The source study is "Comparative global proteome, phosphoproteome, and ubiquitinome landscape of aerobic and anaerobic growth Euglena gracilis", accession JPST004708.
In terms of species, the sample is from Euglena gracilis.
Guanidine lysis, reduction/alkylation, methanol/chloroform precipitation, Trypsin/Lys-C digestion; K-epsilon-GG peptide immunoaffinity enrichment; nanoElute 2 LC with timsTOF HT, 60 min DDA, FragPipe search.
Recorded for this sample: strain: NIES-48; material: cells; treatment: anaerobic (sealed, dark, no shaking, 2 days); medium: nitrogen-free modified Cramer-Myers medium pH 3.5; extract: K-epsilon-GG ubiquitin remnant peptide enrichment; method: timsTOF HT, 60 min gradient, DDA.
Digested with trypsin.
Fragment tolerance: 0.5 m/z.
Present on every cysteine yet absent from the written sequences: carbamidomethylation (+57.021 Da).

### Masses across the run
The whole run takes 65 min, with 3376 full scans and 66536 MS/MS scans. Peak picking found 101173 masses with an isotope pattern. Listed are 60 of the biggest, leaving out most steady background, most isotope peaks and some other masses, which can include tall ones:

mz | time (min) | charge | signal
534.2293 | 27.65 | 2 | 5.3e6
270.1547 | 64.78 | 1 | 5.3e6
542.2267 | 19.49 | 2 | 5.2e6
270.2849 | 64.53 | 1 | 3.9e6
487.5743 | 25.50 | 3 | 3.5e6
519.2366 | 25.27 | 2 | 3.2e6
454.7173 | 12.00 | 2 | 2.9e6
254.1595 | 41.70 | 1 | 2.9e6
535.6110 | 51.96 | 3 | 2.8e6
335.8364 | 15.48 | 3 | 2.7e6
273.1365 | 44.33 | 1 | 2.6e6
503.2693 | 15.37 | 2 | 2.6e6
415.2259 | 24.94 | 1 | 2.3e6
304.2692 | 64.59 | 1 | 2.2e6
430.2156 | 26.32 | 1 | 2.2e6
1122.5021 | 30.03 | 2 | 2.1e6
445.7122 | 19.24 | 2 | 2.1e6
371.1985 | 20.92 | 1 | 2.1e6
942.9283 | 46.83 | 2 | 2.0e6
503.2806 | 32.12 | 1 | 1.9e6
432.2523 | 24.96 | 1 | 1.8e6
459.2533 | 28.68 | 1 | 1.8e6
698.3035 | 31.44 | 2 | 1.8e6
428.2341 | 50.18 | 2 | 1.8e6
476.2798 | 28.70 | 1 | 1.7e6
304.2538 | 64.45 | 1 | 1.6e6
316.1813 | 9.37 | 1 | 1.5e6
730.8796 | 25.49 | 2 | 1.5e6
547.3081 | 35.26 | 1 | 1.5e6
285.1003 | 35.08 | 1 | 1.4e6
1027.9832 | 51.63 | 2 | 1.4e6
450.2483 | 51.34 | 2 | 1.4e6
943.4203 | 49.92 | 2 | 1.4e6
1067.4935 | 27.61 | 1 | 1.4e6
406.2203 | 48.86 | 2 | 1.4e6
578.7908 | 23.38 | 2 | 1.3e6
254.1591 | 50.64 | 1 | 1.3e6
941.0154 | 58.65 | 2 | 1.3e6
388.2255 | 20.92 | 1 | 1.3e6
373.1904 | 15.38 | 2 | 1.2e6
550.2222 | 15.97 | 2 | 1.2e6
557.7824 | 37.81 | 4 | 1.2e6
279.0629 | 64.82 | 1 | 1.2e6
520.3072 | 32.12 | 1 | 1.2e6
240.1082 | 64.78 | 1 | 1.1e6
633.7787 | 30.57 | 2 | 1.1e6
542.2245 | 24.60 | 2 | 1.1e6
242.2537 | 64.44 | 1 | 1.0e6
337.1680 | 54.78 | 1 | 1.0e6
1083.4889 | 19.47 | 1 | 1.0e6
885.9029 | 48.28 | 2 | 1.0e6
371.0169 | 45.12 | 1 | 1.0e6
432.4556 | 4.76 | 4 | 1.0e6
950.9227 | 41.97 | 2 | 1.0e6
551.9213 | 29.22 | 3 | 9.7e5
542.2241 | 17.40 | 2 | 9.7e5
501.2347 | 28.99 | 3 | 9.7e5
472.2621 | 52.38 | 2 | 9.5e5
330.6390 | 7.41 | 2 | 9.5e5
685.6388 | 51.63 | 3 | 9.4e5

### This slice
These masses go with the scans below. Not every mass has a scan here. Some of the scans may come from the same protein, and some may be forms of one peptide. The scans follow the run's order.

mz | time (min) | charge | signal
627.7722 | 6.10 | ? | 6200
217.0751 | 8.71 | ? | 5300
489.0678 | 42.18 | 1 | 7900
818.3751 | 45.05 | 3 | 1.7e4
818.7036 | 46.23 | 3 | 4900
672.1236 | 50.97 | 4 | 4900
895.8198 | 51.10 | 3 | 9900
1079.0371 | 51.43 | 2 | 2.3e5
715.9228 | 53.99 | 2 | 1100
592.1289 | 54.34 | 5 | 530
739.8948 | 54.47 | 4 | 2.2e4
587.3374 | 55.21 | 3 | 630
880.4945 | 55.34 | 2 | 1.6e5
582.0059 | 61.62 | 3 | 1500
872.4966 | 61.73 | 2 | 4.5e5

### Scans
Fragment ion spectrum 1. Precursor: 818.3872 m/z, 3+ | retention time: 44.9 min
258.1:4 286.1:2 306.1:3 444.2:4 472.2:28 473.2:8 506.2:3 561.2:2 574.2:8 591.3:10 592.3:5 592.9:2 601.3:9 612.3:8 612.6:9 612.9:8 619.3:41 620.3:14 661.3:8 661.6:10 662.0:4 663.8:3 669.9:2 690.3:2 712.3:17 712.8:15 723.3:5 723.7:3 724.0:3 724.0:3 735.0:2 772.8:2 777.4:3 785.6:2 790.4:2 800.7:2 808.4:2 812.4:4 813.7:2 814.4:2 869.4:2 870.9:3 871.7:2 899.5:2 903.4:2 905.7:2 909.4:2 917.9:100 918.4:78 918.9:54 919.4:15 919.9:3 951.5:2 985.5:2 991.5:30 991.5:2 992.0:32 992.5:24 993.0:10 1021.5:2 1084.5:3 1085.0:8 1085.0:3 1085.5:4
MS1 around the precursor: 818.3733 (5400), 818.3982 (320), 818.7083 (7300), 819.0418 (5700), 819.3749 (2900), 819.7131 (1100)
Matches:
  DGLWFPNAEPPAHLTGEYPADR, probability 0.90
Explained peaks: 258.1 -> a3 | 286.1 -> b3 | 472.2 -> b4 | 473.2 -> b4 13C | 591.3 -> a5 | 601.3 -> b5-H2O | 612.9 -> b11^2 | 619.3 -> b5 | 620.3 -> b5 13C | 661.6 -> y18^3 | 663.8 -> y12^2 | 712.3 -> y13^2 | 869.4 -> y16^2 | 917.9 -> y17^2 | 992.0 -> y18^2 | 1021.5 -> y9 | 1084.5 -> y19^2

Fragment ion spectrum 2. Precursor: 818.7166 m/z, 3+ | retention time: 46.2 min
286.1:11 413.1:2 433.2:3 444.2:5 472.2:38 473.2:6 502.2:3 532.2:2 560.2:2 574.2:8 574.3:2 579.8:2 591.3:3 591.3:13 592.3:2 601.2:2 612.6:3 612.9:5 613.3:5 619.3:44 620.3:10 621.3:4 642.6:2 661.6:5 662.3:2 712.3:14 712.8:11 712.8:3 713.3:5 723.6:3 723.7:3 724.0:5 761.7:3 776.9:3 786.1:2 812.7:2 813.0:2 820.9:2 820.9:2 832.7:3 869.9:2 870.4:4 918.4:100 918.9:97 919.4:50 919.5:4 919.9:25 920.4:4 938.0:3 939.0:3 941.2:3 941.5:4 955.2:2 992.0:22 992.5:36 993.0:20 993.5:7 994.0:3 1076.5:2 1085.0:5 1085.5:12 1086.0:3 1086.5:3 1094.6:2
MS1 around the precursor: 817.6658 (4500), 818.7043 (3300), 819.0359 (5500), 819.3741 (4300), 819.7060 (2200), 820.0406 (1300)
Matches:
  DGLWFPDAEPPAHLTGEYPADR, probability 0.90
Explained peaks: 286.1 -> b3 | 472.2 -> b4 | 473.2 -> b4 13C | 591.3 -> a5 | 601.2 -> b5-H2O | 619.3 -> b5 | 620.3 -> b5 13C | 712.3 -> y13^2 | 776.9 -> y14^2 | 869.9 -> y16^2 | 918.4 -> y17^2 | 992.5 -> y18^2 | 1085.5 -> y19^2

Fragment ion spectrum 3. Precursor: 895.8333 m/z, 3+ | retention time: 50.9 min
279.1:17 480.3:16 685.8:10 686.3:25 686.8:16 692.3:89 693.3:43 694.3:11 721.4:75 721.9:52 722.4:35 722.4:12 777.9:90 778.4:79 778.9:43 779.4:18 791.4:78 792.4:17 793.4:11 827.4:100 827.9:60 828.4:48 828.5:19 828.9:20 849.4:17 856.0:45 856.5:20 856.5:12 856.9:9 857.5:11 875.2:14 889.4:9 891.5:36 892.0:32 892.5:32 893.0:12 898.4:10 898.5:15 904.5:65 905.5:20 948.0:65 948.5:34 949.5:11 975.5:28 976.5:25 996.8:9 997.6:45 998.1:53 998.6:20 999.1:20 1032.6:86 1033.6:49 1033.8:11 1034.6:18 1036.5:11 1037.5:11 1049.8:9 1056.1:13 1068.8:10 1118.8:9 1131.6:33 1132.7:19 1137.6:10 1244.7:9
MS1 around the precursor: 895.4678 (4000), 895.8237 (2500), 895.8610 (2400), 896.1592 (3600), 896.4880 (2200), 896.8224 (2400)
Matches:
  IAEVYHGRLAM(ox)LAIVGALVPDYLGK, probability 0.90
Explained peaks: 480.3 -> y4 | 686.3 -> b12^2 | 692.3 -> y6 | 693.3 -> y6 13C | 721.4 -> b13^2 | 777.9 -> b14^2 | 791.4 -> y7 | 792.4 -> y7 13C | 827.4 -> b15^2 | 856.0 -> b16^2 | 891.5 -> b17^2 | 898.5 -> a8 | 904.5 -> y8 | 905.5 -> y8 13C | 948.0 -> b18^2 | 975.5 -> y9 | 998.1 -> b19^2 | 1032.6 -> y10 | 1033.6 -> y10 13C | 1056.1 -> y20^2 | 1131.6 -> y11 | 1132.7 -> y11 13C | 1137.6 -> y21^2 | 1244.7 -> y12

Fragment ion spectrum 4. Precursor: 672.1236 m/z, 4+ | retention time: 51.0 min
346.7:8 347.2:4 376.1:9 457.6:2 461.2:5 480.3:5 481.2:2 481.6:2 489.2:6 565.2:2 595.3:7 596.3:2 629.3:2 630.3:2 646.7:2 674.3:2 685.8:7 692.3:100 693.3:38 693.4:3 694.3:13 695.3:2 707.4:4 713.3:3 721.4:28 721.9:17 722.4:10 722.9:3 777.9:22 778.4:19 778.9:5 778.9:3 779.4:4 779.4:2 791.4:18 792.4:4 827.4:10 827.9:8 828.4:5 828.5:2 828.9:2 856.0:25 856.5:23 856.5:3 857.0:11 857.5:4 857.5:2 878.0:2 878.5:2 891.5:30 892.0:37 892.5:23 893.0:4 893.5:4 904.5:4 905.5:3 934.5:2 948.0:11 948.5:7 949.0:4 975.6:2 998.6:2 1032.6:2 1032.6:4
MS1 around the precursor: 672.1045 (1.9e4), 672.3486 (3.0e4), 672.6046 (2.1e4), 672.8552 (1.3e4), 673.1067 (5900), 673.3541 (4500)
Same neutral mass as scan 3, at another charge and at about the same time. Shared peaks include scan 3's b15^2, b16^2, b18^2, y4, y6, y7, y8 and y10.
Matches:
  IAEVYHGRLAM(ox)LAIVGALVPDYLGK, probability 0.99
Explained peaks: 346.7 -> y6^2 | 480.3 -> y4 | 481.2 -> y4 13C | 595.3 -> y5 | 596.3 -> y5 13C | 685.8 -> b12^2 | 692.3 -> y6 | 693.3 -> y6 13C | 713.3 -> b6 | 721.4 -> b13^2 | 777.9 -> b14^2 | 791.4 -> y7 | 792.4 -> y7 13C | 827.4 -> b15^2 | 856.0 -> b16^2 | 892.0 -> b17^2 | 904.5 -> y8 | 948.0 -> b18^2 | 1032.6 -> y10

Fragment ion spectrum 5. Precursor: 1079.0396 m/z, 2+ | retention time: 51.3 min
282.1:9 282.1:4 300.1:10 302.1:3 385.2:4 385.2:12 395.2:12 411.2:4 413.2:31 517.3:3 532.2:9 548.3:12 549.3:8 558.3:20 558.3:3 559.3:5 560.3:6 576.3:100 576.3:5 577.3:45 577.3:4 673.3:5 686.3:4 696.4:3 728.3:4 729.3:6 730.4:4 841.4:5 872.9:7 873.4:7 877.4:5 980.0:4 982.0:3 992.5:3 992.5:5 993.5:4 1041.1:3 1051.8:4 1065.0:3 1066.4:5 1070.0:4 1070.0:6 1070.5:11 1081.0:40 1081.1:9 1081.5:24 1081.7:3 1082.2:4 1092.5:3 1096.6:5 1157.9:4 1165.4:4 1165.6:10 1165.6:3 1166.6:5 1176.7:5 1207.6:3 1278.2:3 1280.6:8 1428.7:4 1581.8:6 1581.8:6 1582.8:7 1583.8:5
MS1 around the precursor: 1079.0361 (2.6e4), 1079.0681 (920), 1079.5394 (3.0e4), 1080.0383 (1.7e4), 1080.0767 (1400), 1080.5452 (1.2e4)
Matches:
  PTTIYPGFDPLNLTTDYTK, probability 0.99
Explained peaks: 282.1 -> b3-H2O | 300.1 -> b3 | 385.2 -> a4 | 395.2 -> b4-H2O | 411.2 -> y3 | 413.2 -> b4 | 548.3 -> a5 | 558.3 -> b5-H2O | 576.3 -> b5 | 673.3 -> b6 | 728.3 -> y6 | 730.4 -> b7 | 841.4 -> y7 | 872.9 -> y15^2 | 877.4 -> b8 | 980.0 -> y17^2 | 992.5 -> b9 | 1070.0 -> prec-H2O^2 | 1165.6 -> y10 | 1280.6 -> y11 | 1581.8 -> y14 | 1582.8 -> y14 13C

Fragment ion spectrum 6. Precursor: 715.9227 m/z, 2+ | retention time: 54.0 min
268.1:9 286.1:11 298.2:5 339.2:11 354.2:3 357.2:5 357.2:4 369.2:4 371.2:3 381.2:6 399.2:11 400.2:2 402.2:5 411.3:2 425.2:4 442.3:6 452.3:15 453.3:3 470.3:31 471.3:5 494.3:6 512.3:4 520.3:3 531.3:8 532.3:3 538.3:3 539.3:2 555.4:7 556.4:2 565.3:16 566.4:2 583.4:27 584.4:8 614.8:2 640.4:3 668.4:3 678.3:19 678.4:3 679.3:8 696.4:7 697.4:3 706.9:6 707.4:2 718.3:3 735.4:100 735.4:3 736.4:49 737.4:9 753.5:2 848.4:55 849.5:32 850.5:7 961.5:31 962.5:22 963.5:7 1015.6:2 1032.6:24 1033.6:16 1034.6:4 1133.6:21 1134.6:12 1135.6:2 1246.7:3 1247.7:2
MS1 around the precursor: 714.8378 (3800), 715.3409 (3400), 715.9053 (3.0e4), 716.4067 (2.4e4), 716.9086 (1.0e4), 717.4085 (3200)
Matches:
  LALTALLGFEVQR, probability 0.99
Explained peaks: 286.1 -> y2-NH3 | 298.2 -> b3 | 371.2 -> a4 | 381.2 -> b4-H2O | 399.2 -> b4 | 400.2 -> b4 13C | 402.2 -> y3 | 442.3 -> a5 | 452.3 -> b5-H2O | 470.3 -> b5 | 471.3 -> b5 13C | 531.3 -> y4 | 532.3 -> y4 13C | 555.4 -> a6 | 565.3 -> b6-H2O | 566.4 -> b6-H2O 13C | 583.4 -> b6 | 584.4 -> b6 13C | 668.4 -> a7 | 678.3 -> y5 | 696.4 -> b7 | 697.4 -> b7 13C | 706.9 -> prec-H2O^2 | 718.3 -> y6-NH3 | 735.4 -> y6 | 753.5 -> b8 | 848.4 -> y7 | 849.5 -> y7 13C | 961.5 -> y8 | 962.5 -> y8 13C | 1015.6 -> y9-NH3 | 1032.6 -> y9 | 1033.6 -> y9 13C | 1133.6 -> y10 | 1134.6 -> y10 13C | 1246.7 -> y11 | 1247.7 -> y11 13C

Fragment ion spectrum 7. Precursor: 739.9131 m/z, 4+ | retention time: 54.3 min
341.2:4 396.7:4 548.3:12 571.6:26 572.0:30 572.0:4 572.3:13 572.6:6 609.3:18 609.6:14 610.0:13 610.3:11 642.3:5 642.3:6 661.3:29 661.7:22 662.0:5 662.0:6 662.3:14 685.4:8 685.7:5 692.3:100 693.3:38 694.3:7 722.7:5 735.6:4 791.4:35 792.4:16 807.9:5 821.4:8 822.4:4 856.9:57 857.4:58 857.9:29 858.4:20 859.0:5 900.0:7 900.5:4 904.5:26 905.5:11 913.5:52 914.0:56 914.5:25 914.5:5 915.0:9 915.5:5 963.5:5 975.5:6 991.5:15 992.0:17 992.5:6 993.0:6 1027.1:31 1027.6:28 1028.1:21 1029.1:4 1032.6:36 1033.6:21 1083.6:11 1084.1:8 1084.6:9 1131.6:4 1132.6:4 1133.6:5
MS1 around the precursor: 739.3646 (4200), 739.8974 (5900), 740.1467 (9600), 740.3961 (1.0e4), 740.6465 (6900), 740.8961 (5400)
Compared with scan 3, this peptide measures about 271.15 Da heavier. Shared peaks include scan 3's y6, y7, y8, y9, y10 and y11. Moved by the same mass, divided by the ion's charge: scan 3's b12^2 to 821.4 (b14^2 here), b17^2 to 1027.1 (b19^2 here), b18^2 to 1083.6 (b20^2 here).
Matches:
  MRIAEVYHGRLAMLAIVGALVPDYLGK, probability 0.90
Explained peaks: 548.3 -> b14^3 | 572.0 -> b15^3 | 609.6 -> b16^3 | 661.7 -> b18^3 | 692.3 -> y6 | 693.3 -> y6 13C | 791.4 -> y7 | 792.4 -> y7 13C | 821.4 -> b14^2 | 857.4 -> b15^2 | 904.5 -> y8 | 905.5 -> y8 13C | 914.0 -> b16^2 | 975.5 -> y9 | 992.0 -> b18^2 | 1027.1 -> b19^2 | 1032.6 -> y10 | 1033.6 -> y10 13C | 1083.6 -> b20^2 | 1131.6 -> y11

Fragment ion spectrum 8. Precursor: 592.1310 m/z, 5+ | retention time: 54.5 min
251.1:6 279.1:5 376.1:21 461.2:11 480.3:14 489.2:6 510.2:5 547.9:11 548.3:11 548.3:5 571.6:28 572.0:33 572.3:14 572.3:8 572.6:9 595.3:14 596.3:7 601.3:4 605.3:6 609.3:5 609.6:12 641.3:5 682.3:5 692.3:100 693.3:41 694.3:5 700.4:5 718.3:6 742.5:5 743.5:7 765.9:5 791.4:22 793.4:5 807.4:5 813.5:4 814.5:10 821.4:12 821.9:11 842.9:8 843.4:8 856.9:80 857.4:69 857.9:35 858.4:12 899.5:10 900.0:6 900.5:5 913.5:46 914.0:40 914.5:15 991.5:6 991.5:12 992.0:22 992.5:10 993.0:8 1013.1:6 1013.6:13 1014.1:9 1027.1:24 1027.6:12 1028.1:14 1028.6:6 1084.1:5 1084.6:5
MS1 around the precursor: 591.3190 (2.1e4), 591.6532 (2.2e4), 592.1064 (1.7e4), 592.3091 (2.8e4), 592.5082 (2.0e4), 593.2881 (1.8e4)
The same neutral mass as scan 7, at another charge and at about the same time. The peaks in common include that scan's b14^2, b14^3, b15^3, b16^3, b18^2, b19^2, y6 and y7.
Matches:
  MRIAEVYHGRLAMLAIVGALVPDYLGK, probability 0.90
Explained peaks: 480.3 -> y4 | 548.3 -> b14^3 | 572.0 -> b15^3 | 595.3 -> y5 | 596.3 -> y5 13C | 601.3 -> b5 | 609.6 -> b16^3 | 682.3 -> b6-H2O | 692.3 -> y6 | 693.3 -> y6 13C | 700.4 -> b6 | 791.4 -> y7 | 821.4 -> b14^2 | 856.9 -> b15^2 | 913.5 -> b16^2 | 992.0 -> b18^2 | 1027.1 -> b19^2

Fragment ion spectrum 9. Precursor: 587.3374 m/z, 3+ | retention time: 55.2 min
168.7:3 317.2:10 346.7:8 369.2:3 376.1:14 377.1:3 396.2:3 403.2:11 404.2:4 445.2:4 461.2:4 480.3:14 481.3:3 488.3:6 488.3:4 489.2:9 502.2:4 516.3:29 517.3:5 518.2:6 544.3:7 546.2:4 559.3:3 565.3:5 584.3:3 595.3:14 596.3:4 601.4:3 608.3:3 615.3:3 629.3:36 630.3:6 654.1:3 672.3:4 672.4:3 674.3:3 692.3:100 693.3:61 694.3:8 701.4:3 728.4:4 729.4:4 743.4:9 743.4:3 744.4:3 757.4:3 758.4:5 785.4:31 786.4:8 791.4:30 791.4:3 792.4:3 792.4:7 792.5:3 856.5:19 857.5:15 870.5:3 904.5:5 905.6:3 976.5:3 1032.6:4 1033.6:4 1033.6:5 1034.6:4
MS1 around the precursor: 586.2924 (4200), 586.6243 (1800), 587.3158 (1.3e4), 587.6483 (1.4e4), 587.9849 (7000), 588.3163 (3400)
Relative to scan 4, the neutral mass is about 925.47 Da lighter. Recurring here: that scan's y4, y5, y6, y6^2, y7, y8 and y10.
Matches:
  LAM(ox)LAIVGALVPDYLGK, probability 0.99
Explained peaks: 317.2 -> y3 | 346.7 -> y6^2 | 396.2 -> y7^2 | 445.2 -> b4 | 480.3 -> y4 | 481.3 -> y4 13C | 516.3 -> b5 | 517.3 -> b5 13C | 595.3 -> y5 | 596.3 -> y5 13C | 601.4 -> a6 | 629.3 -> b6 | 630.3 -> b6 13C | 674.3 -> y6-H2O | 692.3 -> y6 | 728.4 -> b7 | 785.4 -> b8 | 786.4 -> b8 13C | 791.4 -> y7 | 856.5 -> b9 | 904.5 -> y8 | 905.6 -> y8 13C | 1032.6 -> y10

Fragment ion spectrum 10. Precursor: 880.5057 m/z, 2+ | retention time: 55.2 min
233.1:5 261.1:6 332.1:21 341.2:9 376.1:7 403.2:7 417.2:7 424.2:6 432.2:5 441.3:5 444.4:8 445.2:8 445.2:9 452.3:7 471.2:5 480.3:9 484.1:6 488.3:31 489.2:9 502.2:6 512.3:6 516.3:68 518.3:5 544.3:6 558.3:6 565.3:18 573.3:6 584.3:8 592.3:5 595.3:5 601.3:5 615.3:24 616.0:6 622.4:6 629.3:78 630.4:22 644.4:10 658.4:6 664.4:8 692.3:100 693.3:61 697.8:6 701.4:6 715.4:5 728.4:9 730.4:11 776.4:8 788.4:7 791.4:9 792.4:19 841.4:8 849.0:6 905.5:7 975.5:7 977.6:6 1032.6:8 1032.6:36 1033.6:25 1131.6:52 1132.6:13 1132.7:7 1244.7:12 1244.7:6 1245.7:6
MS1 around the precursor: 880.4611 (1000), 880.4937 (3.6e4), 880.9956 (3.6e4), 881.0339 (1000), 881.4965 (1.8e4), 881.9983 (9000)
Same neutral mass as scan 9, in a different charge state and at about the same time. The peaks in common include scan 9's b5, b6, b7, y4, y5, y6, y7 and y10.
Matches:
  LAM(ox)LAIVGALVPDYLGK, probability 0.99
Explained peaks: 332.1 -> b3 | 417.2 -> a4 | 445.2 -> b4 | 480.3 -> y4 | 488.3 -> y9^2 or a5 | 516.3 -> b5 | 595.3 -> y5 | 601.3 -> a6 | 629.3 -> b6 | 630.4 -> b6 13C | 658.4 -> y13^2 | 692.3 -> y6 | 728.4 -> b7 | 788.4 -> y15^2 | 791.4 -> y7 | 975.5 -> y9 | 1032.6 -> y10 | 1033.6 -> y10 13C | 1131.6 -> y11 | 1132.6 -> y11 13C | 1244.7 -> y12

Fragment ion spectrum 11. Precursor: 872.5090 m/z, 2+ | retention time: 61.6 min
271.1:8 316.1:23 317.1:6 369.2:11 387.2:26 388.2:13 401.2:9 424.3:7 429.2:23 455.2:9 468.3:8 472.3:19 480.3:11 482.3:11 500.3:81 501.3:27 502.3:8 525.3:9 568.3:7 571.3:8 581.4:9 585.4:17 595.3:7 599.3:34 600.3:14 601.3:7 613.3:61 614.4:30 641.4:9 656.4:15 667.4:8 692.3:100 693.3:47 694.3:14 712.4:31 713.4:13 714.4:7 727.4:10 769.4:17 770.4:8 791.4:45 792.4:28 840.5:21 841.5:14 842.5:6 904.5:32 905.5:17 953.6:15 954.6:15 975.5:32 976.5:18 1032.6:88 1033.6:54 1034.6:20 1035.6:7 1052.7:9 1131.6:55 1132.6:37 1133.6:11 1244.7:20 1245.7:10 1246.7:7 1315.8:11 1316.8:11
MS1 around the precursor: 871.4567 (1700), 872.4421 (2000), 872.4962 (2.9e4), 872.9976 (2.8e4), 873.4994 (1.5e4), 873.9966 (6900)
Compared with scan 9, this peptide measures about 15.99 Da lighter. The peaks in common include that scan's y4, y6, y7, y8 and y10. Shifted by that mass: scan 9's b4 to 429.2, b5 to 500.3, b6 to 613.3, b7 to 712.4, b8 to 769.4.
Matches:
  LAMLAIVGALVPDYLGK, probability 0.99
Explained peaks: 316.1 -> b3 | 401.2 -> a4 | 429.2 -> b4 | 472.3 -> a5 | 480.3 -> y4 | 482.3 -> b5-H2O | 500.3 -> b5 | 501.3 -> b5 13C | 585.4 -> a6 | 613.3 -> b6 | 614.4 -> b6 13C | 692.3 -> y6 | 693.3 -> y6 13C | 712.4 -> b7 | 713.4 -> b7 13C | 769.4 -> b8 | 770.4 -> b8 13C | 791.4 -> y7 | 792.4 -> y7 13C | 840.5 -> b9 | 841.5 -> b9 13C | 904.5 -> y8 | 905.5 -> y8 13C | 953.6 -> b10 | 975.5 -> y9 | 976.5 -> y9 13C | 1032.6 -> y10 | 1033.6 -> y10 13C | 1052.7 -> b11 | 1131.6 -> y11 | 1132.6 -> y11 13C | 1244.7 -> y12 | 1245.7 -> y12 13C | 1315.8 -> y13 | 1316.8 -> y13 13C

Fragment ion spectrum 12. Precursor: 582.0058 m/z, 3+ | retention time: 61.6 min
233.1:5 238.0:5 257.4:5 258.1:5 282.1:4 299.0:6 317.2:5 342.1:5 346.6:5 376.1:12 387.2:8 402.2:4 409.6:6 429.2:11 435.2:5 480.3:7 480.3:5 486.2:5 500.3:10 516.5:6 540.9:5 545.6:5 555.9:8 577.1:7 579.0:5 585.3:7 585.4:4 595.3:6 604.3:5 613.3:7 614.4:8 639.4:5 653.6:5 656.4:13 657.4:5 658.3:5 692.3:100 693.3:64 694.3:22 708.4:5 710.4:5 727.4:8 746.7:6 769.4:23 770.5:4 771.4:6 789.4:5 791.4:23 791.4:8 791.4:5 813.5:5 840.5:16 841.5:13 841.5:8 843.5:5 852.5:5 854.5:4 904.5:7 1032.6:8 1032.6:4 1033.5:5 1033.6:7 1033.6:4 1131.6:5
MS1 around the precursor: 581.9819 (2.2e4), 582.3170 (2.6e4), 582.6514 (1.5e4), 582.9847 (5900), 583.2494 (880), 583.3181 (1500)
The same neutral mass as scan 11, in a different charge state and at about the same time. The peaks in common include that scan's b6, b8, b9, y4, y6, y7, y8 and y10.
Matches:
  LAMLAIVGALVPDYLGK, probability 0.99
Explained peaks: 317.2 -> y3 | 376.1 -> b8-H2O^2 | 429.2 -> b4 | 480.3 -> y4 | 500.3 -> b5 | 595.3 -> y5 | 613.3 -> b6 | 614.4 -> y12-NH3^2 or y12-H2O^2 | 692.3 -> y6 | 769.4 -> b8 | 770.5 -> b8 13C | 791.4 -> y7 | 840.5 -> b9 | 904.5 -> y8 | 1032.6 -> y10

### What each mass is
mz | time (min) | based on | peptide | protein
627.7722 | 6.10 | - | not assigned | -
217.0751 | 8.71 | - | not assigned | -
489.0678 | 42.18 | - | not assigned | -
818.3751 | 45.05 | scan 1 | DGLWFPNAEPPAHLTGEYPADR | Chloroplast light-harvesting complex I protein Lhca1 (A4QPI5)
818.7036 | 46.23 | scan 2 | DGLWFPDAEPPAHLTGEYPADR | Chloroplast light-harvesting complex I protein Lhca1 (A4QPI5) (or a close relative)
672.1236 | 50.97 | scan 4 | IAEVYHGRLAM(ox)LAIVGALVPDYLGK | Chloroplast light-harvesting complex I protein Lhca1 (A4QPI5)
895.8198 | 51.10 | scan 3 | IAEVYHGRLAM(ox)LAIVGALVPDYLGK | Chloroplast light-harvesting complex I protein Lhca1 (A4QPI5)
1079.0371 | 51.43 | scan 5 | PTTIYPGFDPLNLTTDYTK | Chloroplast light-harvesting complex I protein Lhca1 (A4QPI5)
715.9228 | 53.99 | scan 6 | LALTALLGFEVQR | Chloroplast light-harvesting complex I protein Lhca1 (A4QPI5)
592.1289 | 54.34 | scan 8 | MRIAEVYHGRLAMLAIVGALVPDYLGK | Chloroplast light-harvesting complex I protein Lhca1 (A4QPI5)
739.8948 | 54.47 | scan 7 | MRIAEVYHGRLAMLAIVGALVPDYLGK | Chloroplast light-harvesting complex I protein Lhca1 (A4QPI5)
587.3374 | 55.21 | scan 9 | LAM(ox)LAIVGALVPDYLGK | Chloroplast light-harvesting complex I protein Lhca1 (A4QPI5)
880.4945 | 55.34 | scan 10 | LAM(ox)LAIVGALVPDYLGK | Chloroplast light-harvesting complex I protein Lhca1 (A4QPI5)
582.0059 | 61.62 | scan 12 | LAMLAIVGALVPDYLGK | Chloroplast light-harvesting complex I protein Lhca1 (A4QPI5)
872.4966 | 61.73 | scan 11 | LAMLAIVGALVPDYLGK | Chloroplast light-harvesting complex I protein Lhca1 (A4QPI5)

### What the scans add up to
- Scans 1, 2, 3, 4, 5, 6, 7, 8, 9, 10, 11 and 12: 7 peptides of Chloroplast light-harvesting complex I protein Lhca1 (A4QPI5, Euglena gracilis). These scans cover residues 387-413, 452-470, 479-491 and 534-555 of its 1081 residues. 1 of the peptides could also come from a close relative.